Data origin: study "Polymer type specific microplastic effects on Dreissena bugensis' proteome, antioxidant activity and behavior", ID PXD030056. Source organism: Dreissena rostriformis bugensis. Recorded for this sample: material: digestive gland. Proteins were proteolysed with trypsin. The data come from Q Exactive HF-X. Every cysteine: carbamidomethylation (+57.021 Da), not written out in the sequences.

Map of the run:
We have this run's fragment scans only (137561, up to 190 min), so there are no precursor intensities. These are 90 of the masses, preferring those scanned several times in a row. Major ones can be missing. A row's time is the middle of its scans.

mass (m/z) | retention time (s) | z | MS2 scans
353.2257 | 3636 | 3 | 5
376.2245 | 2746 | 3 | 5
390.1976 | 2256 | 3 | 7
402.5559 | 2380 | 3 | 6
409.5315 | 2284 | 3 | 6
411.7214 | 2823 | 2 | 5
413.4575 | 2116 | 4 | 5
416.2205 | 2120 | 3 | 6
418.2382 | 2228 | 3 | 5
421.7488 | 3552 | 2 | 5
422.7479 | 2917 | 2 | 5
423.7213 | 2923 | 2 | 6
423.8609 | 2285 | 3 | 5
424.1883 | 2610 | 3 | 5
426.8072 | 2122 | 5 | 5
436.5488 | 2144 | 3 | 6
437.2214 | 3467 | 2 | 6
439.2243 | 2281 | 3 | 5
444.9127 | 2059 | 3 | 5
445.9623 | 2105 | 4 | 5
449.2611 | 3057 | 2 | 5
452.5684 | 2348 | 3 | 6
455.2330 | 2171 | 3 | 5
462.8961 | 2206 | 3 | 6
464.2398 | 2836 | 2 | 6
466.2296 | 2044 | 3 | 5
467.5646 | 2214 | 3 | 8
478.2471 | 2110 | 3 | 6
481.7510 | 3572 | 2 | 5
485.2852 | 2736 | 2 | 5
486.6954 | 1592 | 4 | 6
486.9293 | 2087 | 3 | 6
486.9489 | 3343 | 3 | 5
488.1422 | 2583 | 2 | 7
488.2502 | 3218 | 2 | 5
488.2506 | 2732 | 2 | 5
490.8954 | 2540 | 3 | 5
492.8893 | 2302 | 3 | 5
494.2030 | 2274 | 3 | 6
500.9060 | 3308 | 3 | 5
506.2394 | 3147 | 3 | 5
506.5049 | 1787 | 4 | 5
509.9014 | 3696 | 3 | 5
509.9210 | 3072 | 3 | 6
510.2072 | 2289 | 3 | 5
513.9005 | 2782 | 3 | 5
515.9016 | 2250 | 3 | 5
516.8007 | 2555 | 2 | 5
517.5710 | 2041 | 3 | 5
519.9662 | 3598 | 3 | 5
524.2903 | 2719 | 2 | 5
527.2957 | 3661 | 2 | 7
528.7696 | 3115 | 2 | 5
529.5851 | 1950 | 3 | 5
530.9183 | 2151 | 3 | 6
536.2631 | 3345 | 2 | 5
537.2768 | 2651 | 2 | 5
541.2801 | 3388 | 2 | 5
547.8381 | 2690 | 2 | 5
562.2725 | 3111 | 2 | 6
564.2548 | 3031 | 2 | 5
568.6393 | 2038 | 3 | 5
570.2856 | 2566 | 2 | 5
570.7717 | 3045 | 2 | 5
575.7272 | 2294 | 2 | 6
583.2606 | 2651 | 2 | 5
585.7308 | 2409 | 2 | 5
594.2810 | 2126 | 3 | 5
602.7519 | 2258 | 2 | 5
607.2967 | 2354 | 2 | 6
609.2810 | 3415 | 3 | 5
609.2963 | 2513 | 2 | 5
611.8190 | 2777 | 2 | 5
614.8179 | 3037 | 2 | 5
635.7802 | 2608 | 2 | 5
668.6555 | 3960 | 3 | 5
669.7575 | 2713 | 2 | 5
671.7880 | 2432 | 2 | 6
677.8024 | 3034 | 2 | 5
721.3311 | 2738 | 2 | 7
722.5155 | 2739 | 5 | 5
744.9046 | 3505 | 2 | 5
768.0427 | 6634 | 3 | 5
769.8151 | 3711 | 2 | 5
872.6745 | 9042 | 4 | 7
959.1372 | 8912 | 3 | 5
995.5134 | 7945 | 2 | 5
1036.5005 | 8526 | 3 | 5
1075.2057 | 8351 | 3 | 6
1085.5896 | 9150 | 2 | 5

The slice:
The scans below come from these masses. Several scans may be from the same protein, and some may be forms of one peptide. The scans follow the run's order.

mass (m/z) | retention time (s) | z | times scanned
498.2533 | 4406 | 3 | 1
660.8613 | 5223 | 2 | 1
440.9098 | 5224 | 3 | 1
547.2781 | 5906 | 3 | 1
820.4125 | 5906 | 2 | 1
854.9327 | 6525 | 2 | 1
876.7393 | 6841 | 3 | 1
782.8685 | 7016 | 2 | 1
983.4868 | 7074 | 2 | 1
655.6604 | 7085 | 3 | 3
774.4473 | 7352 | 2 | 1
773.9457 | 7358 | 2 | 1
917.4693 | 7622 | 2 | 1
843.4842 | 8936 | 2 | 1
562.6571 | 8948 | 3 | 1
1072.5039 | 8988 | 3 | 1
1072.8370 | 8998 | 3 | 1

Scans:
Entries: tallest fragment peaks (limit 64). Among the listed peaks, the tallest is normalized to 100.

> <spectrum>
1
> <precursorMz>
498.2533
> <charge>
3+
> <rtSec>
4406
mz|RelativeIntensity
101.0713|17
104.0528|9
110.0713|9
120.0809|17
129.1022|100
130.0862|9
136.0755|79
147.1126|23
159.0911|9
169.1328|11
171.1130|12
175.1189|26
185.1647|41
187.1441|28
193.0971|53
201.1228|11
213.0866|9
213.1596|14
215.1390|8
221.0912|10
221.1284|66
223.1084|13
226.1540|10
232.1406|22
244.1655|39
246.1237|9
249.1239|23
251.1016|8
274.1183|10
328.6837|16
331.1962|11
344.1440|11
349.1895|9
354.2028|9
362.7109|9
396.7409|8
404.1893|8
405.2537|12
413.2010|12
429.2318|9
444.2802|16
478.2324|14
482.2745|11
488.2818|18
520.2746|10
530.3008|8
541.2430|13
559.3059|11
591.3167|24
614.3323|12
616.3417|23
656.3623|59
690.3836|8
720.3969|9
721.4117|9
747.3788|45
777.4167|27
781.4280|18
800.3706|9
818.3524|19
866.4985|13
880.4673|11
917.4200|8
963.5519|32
Leading candidate: LVISYVYNHGDGR, probability 0.80
Fragment assignments:
y1 175.1189
y2 232.1406
y4 404.1893
y5 541.2430
y7 818.3524
y8 917.4200
b2 213.1596
a2 185.1647
imm H 110.0713
imm Y 136.0755

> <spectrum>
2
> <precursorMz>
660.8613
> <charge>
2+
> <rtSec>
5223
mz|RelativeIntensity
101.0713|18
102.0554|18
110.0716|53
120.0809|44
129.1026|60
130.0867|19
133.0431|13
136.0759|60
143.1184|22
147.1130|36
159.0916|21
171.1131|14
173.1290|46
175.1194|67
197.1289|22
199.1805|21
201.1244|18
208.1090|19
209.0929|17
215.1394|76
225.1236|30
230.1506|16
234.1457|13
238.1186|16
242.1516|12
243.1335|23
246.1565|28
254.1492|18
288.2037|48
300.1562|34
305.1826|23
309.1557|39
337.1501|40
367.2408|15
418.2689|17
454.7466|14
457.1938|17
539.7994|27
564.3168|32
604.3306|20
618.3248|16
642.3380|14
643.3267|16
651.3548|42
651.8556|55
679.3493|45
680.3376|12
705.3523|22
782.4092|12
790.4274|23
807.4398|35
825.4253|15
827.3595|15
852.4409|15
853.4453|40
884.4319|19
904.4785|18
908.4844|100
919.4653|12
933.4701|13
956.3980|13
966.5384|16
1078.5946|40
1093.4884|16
Leading candidate: ELGITKDFEIR, probability 0.99
Fragment assignments:
y1 175.1194
y2 288.2037
y4 564.3168
y5 679.3493
y6 807.4398
y7 908.4844
y7++ 454.7466
y9 1078.5946
y9++ 539.7994
b2 243.1335
b3 300.1562
b8 904.4785
b2-H2O 225.1236
a1 102.0554
a2 215.1394
parent-H2O++ 651.8556
imm F 120.0809

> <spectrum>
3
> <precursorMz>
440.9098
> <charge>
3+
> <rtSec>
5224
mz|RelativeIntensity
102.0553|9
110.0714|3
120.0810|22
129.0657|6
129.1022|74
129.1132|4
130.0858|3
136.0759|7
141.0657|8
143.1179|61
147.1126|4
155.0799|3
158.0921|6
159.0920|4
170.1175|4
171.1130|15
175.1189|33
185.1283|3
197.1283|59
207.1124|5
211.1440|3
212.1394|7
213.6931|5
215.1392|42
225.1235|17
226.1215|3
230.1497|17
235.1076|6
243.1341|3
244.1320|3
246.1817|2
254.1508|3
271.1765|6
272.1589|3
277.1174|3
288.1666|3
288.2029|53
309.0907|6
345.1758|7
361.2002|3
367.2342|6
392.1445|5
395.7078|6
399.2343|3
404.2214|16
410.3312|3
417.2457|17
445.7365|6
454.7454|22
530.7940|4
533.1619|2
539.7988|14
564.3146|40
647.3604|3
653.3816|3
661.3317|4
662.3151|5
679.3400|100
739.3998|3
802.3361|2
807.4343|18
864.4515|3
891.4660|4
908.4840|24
Same neutral mass as scan 2, at another charge and at about the same time. Recurring here: that scan's y1, y2, y4, y5, y6, y7, y7++ and y9++.
Leading candidate: ELGITKDFEIR, probability 0.99
Fragment assignments:
y1 175.1189
y2 288.2029
y3 417.2457
y4 564.3146
y5 679.3400
y6 807.4343
y6++ 404.2214
y7 908.4840
y7++ 454.7454
y9++ 539.7988
b2 243.1341
y1-NH3 158.0921
y2-NH3 271.1765
y3-H2O 399.2343
y5-H2O 661.3317
y5-NH3 662.3151
y6-NH3++ 395.7078
y7-H2O++ 445.7365
y9-H2O++ 530.7940
b2-H2O 225.1235
b7-H2O 739.3998
a1 102.0553
a2 215.1392
a3 272.1589
internal-LG-CO 143.1179
internal-LG 171.1130
internal-TK-H2O 212.1394
internal-TK 230.1497
internal-FE 277.1174
internal-TKD 345.1758
internal-DFE 392.1445
imm F 120.0810
imm R 129.1132

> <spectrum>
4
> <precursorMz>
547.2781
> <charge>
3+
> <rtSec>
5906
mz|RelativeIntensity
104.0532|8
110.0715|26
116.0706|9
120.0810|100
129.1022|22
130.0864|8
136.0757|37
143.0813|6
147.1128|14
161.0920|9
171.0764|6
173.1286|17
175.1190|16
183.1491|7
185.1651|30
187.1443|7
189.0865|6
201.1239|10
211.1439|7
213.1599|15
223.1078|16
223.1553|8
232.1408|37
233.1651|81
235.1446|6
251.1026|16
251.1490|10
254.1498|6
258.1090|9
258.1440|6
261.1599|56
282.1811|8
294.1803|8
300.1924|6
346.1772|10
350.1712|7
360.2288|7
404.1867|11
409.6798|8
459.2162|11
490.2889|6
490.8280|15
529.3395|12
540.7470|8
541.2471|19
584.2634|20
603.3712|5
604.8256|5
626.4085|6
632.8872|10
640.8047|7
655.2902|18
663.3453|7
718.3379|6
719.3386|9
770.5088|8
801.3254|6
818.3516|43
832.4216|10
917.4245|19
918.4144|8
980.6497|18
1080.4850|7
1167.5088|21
Leading candidate: FLVISYVYNHGDGR, probability 0.99
Fragment assignments:
y1 175.1190
y2 232.1408
y4 404.1867
y5 541.2471
y6 655.2902
y7 818.3516
y7++ 409.6798
y8 917.4245
y8++ 459.2162
y9 1080.4850
y9++ 540.7470
y10 1167.5088
y10++ 584.2634
y11++ 640.8047
b2 261.1599
b3 360.2288
y7-NH3 801.3254
a2 233.1651
internal-IS-CO 173.1286
internal-LV-CO 185.1651
internal-IS 201.1239
internal-LV 213.1599
internal-SY-CO 223.1078
internal-SY 251.1026
internal-VIS-H2O 282.1811
internal-VIS 300.1924
internal-SYV 350.1712
imm H 110.0715
imm F 120.0810
imm Y 136.0757

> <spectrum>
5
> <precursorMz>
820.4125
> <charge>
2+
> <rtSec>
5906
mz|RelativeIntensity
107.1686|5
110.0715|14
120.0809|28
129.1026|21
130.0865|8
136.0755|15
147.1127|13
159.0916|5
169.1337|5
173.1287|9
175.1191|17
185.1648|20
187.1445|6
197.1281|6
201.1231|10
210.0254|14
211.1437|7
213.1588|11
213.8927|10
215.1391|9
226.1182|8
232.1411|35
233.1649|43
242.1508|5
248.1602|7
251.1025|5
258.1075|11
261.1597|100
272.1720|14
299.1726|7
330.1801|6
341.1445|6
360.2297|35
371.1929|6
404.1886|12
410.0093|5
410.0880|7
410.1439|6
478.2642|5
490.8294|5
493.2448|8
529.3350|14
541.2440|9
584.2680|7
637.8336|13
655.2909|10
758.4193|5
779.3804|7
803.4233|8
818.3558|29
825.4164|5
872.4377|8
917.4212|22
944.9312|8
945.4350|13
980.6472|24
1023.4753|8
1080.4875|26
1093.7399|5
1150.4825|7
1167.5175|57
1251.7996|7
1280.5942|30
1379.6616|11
The same neutral mass as scan 4, at another charge and at about the same time. Shared peaks include scan 4's y4, y5, y6, y7, y8, y9, y10 and y10++.
Leading candidate: FLVISYVYNHGDGR, probability 0.99
Fragment assignments:
y1 175.1191
y2 232.1411
y4 404.1886
y5 541.2440
y6 655.2909
y7 818.3558
y8 917.4212
y9 1080.4875
y10 1167.5175
y10++ 584.2680
y11 1280.5942
y12 1379.6616
b2 261.1597
b3 360.2297
y10-NH3 1150.4825
a2 233.1649
internal-IS-CO 173.1287
internal-LV-CO 185.1648
internal-IS 201.1231
internal-LV 213.1588
internal-SY 251.1025
imm H 110.0715
imm F 120.0809
imm Y 136.0755

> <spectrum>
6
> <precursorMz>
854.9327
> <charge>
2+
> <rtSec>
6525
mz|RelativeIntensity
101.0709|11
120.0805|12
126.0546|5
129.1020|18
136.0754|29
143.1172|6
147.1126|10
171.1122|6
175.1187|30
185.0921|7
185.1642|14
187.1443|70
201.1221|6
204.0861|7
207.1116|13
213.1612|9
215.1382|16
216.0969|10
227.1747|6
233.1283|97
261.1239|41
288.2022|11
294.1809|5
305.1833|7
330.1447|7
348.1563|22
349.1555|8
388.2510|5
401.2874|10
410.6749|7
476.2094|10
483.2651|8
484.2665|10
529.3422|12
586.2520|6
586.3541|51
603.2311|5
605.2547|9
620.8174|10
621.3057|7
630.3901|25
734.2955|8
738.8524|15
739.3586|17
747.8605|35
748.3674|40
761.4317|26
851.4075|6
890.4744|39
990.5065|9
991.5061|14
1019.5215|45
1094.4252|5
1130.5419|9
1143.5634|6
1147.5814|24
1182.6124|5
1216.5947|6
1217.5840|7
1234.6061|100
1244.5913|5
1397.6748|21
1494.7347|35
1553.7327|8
Leading candidate: TLPYSQEEMTQILR, probability 0.99
Fragment assignments:
y1 175.1187
y2 288.2022
y3 401.2874
y4 529.3422
y5 630.3901
y6 761.4317
y7 890.4744
y8 1019.5215
y9 1147.5814
y10 1234.6061
y11 1397.6748
y12 1494.7347
y12++ 747.8605
b2 215.1382
y9-NH3 1130.5419
y10-H2O 1216.5947
y10-NH3 1217.5840
y12-H2O++ 738.8524
y12-NH3++ 739.3586
b3-H2O 294.1809
a2 187.1443
internal-SQ 216.0969
internal-IL 227.1747
internal-PY-CO 233.1283
internal-PY 261.1239
internal-PYS-H2O 330.1447
internal-PYS 348.1563
internal-PYSQ 476.2094
internal-PYSQE 605.2547
internal-PYSQEE 734.2955
imm Q 101.0709
imm Y 136.0754
y12++ 13C 748.3674

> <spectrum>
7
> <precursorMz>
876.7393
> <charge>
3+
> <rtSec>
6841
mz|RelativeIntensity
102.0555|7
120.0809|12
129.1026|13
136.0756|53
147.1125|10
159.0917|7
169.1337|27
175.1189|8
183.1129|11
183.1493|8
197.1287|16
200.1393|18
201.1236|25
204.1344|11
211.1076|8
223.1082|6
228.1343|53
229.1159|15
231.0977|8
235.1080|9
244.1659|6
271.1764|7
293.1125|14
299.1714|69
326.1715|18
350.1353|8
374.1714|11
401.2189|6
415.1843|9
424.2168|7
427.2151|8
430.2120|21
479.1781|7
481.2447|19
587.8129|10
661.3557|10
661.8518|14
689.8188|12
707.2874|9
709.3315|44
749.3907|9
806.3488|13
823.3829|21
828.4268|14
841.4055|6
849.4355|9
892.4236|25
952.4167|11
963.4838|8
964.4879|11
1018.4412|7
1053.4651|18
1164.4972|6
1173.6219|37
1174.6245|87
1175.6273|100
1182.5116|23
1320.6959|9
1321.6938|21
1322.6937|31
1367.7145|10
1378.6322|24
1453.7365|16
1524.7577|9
Leading candidate: EVYEGEVTELTPVETENPMGGYGK, probability 0.99
Fragment assignments:
y1 147.1125
y2 204.1344
y4 424.2168
y5 481.2447
y7 709.3315
y8 823.3829
y9 952.4167
y10 1053.4651
y11 1182.5116
y13 1378.6322
y13++ 689.8188
b2 229.1159
b6 707.2874
b7 806.3488
y1-H2O 129.1026
y11-H2O 1164.4972
b2-H2O 211.1076
b3-H2O 374.1714
b9-H2O 1018.4412
a1 102.0555
a2 201.1236
internal-PVE 326.1715
internal-YEG 350.1353
internal-EGEV 415.1843
internal-TPVE 427.2151
internal-YEGE 479.1781
imm Y 136.0756

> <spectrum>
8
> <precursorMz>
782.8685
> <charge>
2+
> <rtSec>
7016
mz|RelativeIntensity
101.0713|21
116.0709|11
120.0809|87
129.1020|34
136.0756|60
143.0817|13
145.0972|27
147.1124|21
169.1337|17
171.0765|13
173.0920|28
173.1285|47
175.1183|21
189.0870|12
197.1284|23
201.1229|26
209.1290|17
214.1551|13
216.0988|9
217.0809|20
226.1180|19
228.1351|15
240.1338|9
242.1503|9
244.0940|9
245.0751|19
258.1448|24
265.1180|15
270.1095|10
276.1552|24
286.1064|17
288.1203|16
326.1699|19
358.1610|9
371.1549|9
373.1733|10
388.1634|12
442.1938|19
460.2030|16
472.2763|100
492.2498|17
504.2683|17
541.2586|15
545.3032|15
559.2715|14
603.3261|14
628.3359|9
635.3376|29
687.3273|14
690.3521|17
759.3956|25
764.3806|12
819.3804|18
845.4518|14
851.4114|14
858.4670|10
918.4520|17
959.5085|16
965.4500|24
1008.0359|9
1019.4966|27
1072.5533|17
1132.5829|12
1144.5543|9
Leading candidate: STDELTVEWLEDK, probability 0.90
Fragment assignments:
y1 147.1124
y4 504.2683
y5 690.3521
y6 819.3804
y7 918.4520
y8 1019.4966
y9 1132.5829
b2 189.0870
y1-H2O 129.1020
y3-H2O 373.1733
b2-H2O 171.0765
b3-H2O 286.1064
Further peaks fit a co-eluting peptide: TATDAVQIFGGNGFNSEYPVEK (3+), giving b2 173.0920, y2 276.1552, b5 460.2030, y4 472.2763, b6 559.2715, y5 635.3376, b7 687.3273, y6 764.3806, y7 851.4114, y8 965.4500

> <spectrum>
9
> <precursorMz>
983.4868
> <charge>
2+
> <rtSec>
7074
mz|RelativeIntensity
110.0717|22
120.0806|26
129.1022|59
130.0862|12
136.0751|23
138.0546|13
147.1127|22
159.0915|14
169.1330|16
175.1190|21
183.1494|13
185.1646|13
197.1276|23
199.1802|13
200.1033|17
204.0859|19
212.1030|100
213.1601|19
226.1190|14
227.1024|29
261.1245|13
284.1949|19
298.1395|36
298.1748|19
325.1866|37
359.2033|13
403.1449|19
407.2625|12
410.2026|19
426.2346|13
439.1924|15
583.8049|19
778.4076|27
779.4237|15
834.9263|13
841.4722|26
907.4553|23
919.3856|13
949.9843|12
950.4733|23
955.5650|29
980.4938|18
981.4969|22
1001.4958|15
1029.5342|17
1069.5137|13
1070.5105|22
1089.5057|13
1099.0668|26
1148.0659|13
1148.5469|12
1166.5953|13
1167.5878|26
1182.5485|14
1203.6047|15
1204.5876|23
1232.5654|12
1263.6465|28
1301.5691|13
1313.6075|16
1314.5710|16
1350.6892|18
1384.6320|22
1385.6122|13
Leading candidate: GTEDIVSPHGMPLDLLDR picked at isotope +1, probability 0.80
Fragment assignments:
y1 175.1190
y7 841.4722
y9 1029.5342
y10 1166.5953
y10++ 583.8049
y11 1263.6465
y12 1350.6892
b4 403.1449
imm H 110.0717

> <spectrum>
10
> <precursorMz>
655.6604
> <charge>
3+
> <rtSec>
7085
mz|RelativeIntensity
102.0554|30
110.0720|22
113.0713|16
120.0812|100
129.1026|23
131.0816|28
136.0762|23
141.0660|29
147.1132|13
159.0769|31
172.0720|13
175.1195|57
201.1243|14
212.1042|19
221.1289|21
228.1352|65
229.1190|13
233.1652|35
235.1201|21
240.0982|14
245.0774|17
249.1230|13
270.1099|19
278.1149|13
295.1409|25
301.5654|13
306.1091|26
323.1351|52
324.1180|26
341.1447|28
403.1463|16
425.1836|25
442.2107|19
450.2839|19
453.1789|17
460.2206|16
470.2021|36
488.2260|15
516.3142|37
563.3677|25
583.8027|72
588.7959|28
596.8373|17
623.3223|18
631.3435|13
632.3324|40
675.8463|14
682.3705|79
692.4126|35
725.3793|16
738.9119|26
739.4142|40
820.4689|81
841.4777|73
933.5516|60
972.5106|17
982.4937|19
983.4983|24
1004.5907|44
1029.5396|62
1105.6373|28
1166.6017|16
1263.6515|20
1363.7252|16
Leading candidate: GTEDIVSPHGMPLDLLDR, probability 0.99
Fragment assignments:
y1 175.1195
y4 516.3142
y5 631.3435
y7 841.4777
y8 972.5106
y9 1029.5396
y10 1166.6017
y10++ 583.8027
y11 1263.6515
y11++ 632.3324
y12++ 675.8463
y13++ 725.3793
b2 159.0769
b4 403.1463
y11-H2O++ 623.3223
b2-H2O 141.0660
b3-H2O 270.1099
b10-H2O++ 488.2260
a2 131.0816
imm E 102.0554
imm H 110.0720

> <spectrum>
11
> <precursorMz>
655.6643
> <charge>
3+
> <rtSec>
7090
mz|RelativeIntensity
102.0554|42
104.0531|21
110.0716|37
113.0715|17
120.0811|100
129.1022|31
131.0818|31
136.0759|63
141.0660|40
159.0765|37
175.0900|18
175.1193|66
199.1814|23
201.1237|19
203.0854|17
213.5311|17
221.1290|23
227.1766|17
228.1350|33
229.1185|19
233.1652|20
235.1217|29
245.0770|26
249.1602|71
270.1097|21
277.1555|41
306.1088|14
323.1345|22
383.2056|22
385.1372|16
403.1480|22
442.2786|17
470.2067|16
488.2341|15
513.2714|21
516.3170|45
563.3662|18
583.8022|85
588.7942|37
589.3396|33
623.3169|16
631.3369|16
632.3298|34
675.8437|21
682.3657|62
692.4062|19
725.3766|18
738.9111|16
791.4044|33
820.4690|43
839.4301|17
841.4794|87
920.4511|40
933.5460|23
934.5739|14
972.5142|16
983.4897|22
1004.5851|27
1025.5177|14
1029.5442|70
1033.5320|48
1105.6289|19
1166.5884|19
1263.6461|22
The same precursor as scan 10 and at about the same time. The peaks in common include that scan's y8, y9, y10, y10++, y11, y11++, y12++ and y13++.
Leading candidate: GTEDIVSPHGMPLDLLDR, probability 0.99
Fragment assignments:
y1 175.1193
y4 516.3170
y5 631.3369
y7 841.4794
y8 972.5142
y9 1029.5442
y10 1166.5884
y10++ 583.8022
y11 1263.6461
y11++ 632.3298
y12++ 675.8437
y13++ 725.3766
y15++ 839.4301
b2 159.0765
b4 403.1480
y11-H2O++ 623.3169
b2-H2O 141.0660
b3-H2O 270.1097
b4-H2O 385.1372
b10-H2O++ 488.2341
a2 131.0818
imm E 102.0554
imm M 104.0531
imm H 110.0716

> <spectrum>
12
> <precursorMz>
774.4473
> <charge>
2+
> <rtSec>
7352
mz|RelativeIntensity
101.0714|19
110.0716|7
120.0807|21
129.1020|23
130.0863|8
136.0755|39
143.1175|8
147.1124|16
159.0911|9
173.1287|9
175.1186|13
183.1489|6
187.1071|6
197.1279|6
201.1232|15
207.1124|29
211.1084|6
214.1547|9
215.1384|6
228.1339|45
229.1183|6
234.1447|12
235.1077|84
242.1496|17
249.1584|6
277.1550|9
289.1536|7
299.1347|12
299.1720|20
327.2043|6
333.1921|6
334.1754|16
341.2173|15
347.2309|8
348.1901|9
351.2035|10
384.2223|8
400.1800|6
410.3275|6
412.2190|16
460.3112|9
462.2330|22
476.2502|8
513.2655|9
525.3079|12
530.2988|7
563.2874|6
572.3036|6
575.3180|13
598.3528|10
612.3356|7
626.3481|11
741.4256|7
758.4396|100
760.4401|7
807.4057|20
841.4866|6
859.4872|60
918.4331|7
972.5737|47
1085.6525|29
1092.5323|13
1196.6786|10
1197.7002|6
Leading candidate: YAVQLLTPSNLLSK picked at isotope +1, probability 0.99
Fragment assignments:
y1 147.1124
y2 234.1447
y3 347.2309
y4 460.3112
y7 758.4396
y8 859.4872
y9 972.5737
y10 1085.6525
b2 235.1077
b3 334.1754
b4 462.2330
b5 575.3180
y1-H2O 129.1020
y1-NH3 130.0863
y11-NH3 1196.6786
y11-H2O++ 598.3528
a2 207.1124
internal-LS-CO 173.1287
internal-LT-H2O 197.1279
internal-LS 201.1232
internal-QL-CO 214.1547
internal-LT 215.1384
internal-VQ 228.1339
internal-QL 242.1496
internal-PSN 299.1347
internal-AVQ 299.1720
internal-VQL 341.2173
internal-TPSN 400.1800
internal-PSNL 412.2190
internal-PSNLLS 612.3356
imm Q 101.0714
imm Y 136.0755

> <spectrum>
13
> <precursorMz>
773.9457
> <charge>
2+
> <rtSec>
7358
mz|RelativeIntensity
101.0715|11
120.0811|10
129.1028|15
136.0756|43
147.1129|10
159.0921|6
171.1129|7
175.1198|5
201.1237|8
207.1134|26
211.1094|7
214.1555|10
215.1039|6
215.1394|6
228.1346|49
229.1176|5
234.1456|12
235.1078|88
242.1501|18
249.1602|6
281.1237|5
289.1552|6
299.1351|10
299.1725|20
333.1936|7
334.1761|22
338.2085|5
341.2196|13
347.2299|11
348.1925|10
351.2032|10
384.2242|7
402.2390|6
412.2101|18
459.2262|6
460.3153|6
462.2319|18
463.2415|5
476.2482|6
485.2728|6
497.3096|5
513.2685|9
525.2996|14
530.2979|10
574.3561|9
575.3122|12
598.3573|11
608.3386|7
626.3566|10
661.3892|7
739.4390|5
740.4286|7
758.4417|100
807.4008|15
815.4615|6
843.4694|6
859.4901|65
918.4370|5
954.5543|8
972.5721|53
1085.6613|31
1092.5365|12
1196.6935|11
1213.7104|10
Leading candidate: YAVQLLTPSNLLSK, probability 0.99
Fragment assignments:
y1 147.1129
y2 234.1456
y3 347.2299
y4 460.3153
y5 574.3561
y6 661.3892
y7 758.4417
y8 859.4901
y9 972.5721
y10 1085.6613
y11 1213.7104
b2 235.1078
b3 334.1761
b4 462.2319
y1-H2O 129.1028
y7-H2O 740.4286
y9-H2O 954.5543
y11-NH3 1196.6935
y11-H2O++ 598.3573
a2 207.1134
internal-AV 171.1129
internal-LS 201.1237
internal-QL-CO 214.1555
internal-LT 215.1394
internal-VQ 228.1346
internal-QL 242.1501
internal-PSN-H2O 281.1237
internal-PSN 299.1351
internal-AVQ 299.1725
internal-VQL 341.2196
internal-PSNLL 525.2996
imm Q 101.0715
imm Y 136.0756

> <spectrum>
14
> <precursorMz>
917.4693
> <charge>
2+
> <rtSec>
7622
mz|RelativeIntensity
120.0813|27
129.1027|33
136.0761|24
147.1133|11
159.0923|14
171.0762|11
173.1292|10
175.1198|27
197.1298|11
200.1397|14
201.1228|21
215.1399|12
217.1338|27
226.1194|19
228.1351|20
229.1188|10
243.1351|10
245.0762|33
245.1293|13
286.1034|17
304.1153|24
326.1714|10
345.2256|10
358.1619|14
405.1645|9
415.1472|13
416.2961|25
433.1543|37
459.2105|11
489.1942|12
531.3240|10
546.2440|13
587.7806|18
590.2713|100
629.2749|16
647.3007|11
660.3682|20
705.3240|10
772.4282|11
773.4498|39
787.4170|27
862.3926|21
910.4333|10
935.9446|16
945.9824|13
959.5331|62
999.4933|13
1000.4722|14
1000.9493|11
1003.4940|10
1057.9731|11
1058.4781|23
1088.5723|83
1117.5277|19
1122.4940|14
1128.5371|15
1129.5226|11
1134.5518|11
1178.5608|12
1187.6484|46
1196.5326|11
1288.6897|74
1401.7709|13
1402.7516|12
Compared with scan 8, this peptide measures about 269.20 Da heavier. Shifted by that mass: scan 8's y5 to 959.5331 (y7 here), y6 to 1088.5723 (y8 here), y7 to 1187.6484 (y9 here), y8 to 1288.6897 (y10 here), y9 to 1401.7709 (y11 here).
Leading candidate: STDELTVEWLEDKLR, probability 0.99
Fragment assignments:
y1 175.1198
y3 416.2961
y4 531.3240
y5 660.3682
y6 773.4498
y7 959.5331
y8 1088.5723
y9 1187.6484
y10 1288.6897
y11 1401.7709
b3 304.1153
b4 433.1543
b5 546.2440
b6 647.3007
b2-H2O 171.0762
b3-H2O 286.1034
b4-H2O 415.1472
b6-H2O 629.2749
a4 405.1645
internal-TV-CO 173.1292
internal-LT-H2O 197.1298
internal-TV 201.1228
internal-LT 215.1399
internal-VE 229.1188
internal-EL 243.1351
internal-DE 245.0762
internal-DEL 358.1619
internal-TDEL 459.2105
imm W 159.0923

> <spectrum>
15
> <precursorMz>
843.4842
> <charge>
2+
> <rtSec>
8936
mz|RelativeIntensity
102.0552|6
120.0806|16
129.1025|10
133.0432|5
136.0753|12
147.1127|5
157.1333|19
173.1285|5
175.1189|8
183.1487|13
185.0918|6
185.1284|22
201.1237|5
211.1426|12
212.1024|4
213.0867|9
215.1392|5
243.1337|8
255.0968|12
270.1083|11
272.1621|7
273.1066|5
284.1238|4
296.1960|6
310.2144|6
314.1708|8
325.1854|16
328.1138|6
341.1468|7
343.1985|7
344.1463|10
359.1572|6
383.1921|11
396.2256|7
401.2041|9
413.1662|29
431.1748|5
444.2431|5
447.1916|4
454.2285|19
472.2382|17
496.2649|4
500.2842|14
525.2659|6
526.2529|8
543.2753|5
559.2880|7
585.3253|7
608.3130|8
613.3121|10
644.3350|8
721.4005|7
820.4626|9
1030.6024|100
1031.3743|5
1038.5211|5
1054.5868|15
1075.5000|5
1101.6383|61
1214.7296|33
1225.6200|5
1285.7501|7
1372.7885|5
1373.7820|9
Leading candidate: ALESAIAPIVIFATNR, probability 0.99
Fragment assignments:
y1 175.1189
y5 608.3130
y6 721.4005
y7 820.4626
y9 1030.6024
y10 1101.6383
y11 1214.7296
y12 1285.7501
y13 1372.7885
b2 185.1284
b3 314.1708
b4 401.2041
b5 472.2382
b6 585.3253
b4-H2O 383.1921
b5-H2O 454.2285
a2 157.1333
a5 444.2431
internal-PI-CO 183.1487
internal-PI 211.1426
internal-LE-CO 215.1392
internal-LE 243.1337
internal-SAI 272.1621
internal-PIV 310.2144
internal-SAIA 343.1985
imm E 102.0552
imm F 120.0806
y13 13C 1373.7820

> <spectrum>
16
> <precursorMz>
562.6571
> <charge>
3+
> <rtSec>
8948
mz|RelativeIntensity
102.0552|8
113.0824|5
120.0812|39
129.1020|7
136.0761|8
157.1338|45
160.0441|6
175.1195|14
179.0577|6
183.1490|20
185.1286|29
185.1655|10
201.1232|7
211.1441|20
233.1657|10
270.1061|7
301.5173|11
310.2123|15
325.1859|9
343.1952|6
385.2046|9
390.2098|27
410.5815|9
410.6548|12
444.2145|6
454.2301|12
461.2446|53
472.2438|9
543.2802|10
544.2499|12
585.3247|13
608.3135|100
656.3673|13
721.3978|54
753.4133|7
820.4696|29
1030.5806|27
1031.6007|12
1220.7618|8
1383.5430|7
Same neutral mass as scan 15, at another charge and at about the same time. Shared peaks include scan 15's b2, b5, b6, y1, y5, y6 and y7.
Leading candidate: ALESAIAPIVIFATNR, probability 0.99
Fragment assignments:
y1 175.1195
y3 390.2098
y4 461.2446
y5 608.3135
y6 721.3978
y7 820.4696
b2 185.1286
b5 472.2438
b6 585.3247
b7 656.3673
b8 753.4133
y4-NH3 444.2145
b5-H2O 454.2301
a2 157.1338
internal-PI-CO 183.1490
internal-PI 211.1441
internal-PIV 310.2123
internal-SAIA 343.1952
imm E 102.0552
imm F 120.0812

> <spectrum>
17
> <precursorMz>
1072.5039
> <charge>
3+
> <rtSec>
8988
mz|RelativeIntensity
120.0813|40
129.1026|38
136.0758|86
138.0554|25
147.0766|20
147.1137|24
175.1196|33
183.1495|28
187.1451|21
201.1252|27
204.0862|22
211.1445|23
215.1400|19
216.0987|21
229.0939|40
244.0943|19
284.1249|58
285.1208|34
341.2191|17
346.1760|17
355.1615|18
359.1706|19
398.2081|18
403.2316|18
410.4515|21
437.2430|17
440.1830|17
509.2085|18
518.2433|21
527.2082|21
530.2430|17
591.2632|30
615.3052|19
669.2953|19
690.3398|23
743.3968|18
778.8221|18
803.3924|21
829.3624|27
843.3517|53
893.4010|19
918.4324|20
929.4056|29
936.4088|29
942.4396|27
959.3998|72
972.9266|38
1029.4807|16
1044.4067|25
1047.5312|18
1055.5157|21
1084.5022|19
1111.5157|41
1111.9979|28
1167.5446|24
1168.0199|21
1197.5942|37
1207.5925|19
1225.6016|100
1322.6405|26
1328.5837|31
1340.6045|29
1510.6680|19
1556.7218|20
Leading candidate: ISYPLCFIYISPSGCKPELCMMYAGTR picked at isotope +1, probability 0.90
Fragment assignments:
y1 175.1196
y7 829.3624
y11 1328.5837
y16++ 929.4056
y17++ 972.9266
y18++ 1029.4807
y20++ 1167.5446
b2 201.1252
b3-H2O 346.1760
internal-PLCF 518.2433
internal-PSGCK 530.2430
imm F 120.0813
imm Y 136.0758

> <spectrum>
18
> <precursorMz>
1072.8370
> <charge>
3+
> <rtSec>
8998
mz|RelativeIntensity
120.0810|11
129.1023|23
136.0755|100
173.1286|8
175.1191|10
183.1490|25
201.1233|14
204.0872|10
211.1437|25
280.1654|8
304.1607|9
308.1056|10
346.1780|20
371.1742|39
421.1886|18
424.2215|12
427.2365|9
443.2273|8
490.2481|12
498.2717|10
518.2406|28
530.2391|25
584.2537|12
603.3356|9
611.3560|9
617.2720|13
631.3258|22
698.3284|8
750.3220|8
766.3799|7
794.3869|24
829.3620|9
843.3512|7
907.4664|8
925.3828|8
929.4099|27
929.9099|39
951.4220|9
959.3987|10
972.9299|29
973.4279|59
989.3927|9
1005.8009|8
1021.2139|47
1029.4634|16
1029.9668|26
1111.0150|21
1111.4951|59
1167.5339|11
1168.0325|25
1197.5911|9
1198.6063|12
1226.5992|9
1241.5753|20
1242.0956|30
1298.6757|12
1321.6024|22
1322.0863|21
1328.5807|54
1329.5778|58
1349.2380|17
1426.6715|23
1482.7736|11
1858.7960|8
Leading candidate: ISYPLCFIYISPSGCKPELCMMYAGTR picked at isotope +2, probability 0.90
Fragment assignments:
y1 175.1191
y6 698.3284
y7 829.3620
y8 989.3927
y11 1328.5807
y16++ 929.4099
y17++ 972.9299
y18++ 1029.4634
y19++ 1111.0150
y20++ 1167.5339
b2 201.1233
b3-H2O 346.1780
b4-H2O 443.2273
a2 173.1286
internal-PLC 371.1742
internal-LCF 421.1886
internal-FIY 424.2215
internal-PLCF 518.2406
internal-PSGCK 530.2391
internal-CFIY 584.2537
internal-PLCFI 631.3258
internal-PLCFIY 794.3869
imm F 120.0810
imm Y 136.0755
y16++ 13C 929.9099
y17++ 13C 973.4279
y18++ 13C 1029.9668
y20++ 13C 1168.0325
y11 13C 1329.5778

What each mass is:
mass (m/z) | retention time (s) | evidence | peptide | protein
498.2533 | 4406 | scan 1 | LVISYVYNHGDGR (uncertain) | ADF-H domain-containing protein (A0A9D4L6Z7), if the peptide is right
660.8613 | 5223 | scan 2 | ELGITKDFEIR | ADF-H domain-containing protein (A0A9D4L6Z7)
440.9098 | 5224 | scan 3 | ELGITKDFEIR | ADF-H domain-containing protein (A0A9D4L6Z7)
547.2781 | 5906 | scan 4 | FLVISYVYNHGDGR | ADF-H domain-containing protein (A0A9D4L6Z7)
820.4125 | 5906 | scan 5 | FLVISYVYNHGDGR | ADF-H domain-containing protein (A0A9D4L6Z7)
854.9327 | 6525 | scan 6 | TLPYSQEEMTQILR | RuvB-like helicase (A0A9D4JLG3)
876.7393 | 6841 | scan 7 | EVYEGEVTELTPVETENPMGGYGK | RuvB-like helicase (A0A9D4JLG3)
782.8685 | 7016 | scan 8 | STDELTVEWLEDK | ADF-H domain-containing protein (A0A9D4L6Z7)
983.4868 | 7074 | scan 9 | GTEDIVSPHGMPLDLLDR picked at isotope +1 (uncertain) | RuvB-like helicase (A0A9D4JLG3), if the peptide is right
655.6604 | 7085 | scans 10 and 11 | GTEDIVSPHGMPLDLLDR | RuvB-like helicase (A0A9D4JLG3)
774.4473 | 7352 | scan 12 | YAVQLLTPSNLLSK picked at isotope +1 | RuvB-like helicase (A0A9D4JLG3)
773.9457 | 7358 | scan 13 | YAVQLLTPSNLLSK | RuvB-like helicase (A0A9D4JLG3)
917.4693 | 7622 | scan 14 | STDELTVEWLEDKLR | ADF-H domain-containing protein (A0A9D4L6Z7)
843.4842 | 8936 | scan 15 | ALESAIAPIVIFATNR | RuvB-like helicase (A0A9D4JLG3)
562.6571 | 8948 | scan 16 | ALESAIAPIVIFATNR | RuvB-like helicase (A0A9D4JLG3)
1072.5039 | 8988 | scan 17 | ISYPLCFIYISPSGCKPELCMMYAGTR picked at isotope +1 | ADF-H domain-containing protein (A0A9D4L6Z7)
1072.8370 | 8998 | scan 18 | ISYPLCFIYISPSGCKPELCMMYAGTR picked at isotope +2 | ADF-H domain-containing protein (A0A9D4L6Z7)

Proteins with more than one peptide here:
- Scans 2, 3, 4, 5, 8, 14, 17 and 18: 5 peptides of ADF-H domain-containing protein (DPMN_095697, A0A9D4L6Z7, Dreissena polymorpha). These scans cover residues 68-108 and 114-139 of its 142 residues. Scan 1 may belong here too.
- Scans 6, 7, 10, 11, 12, 13, 15 and 16: 5 peptides of RuvB-like helicase (DPMN_117986, A0A9D4JLG3, Dreissena polymorpha). These scans cover residues 129-152, 318-333, 340-357, 363-376 and 405-418 of its 456 residues. Scan 9 may belong here too.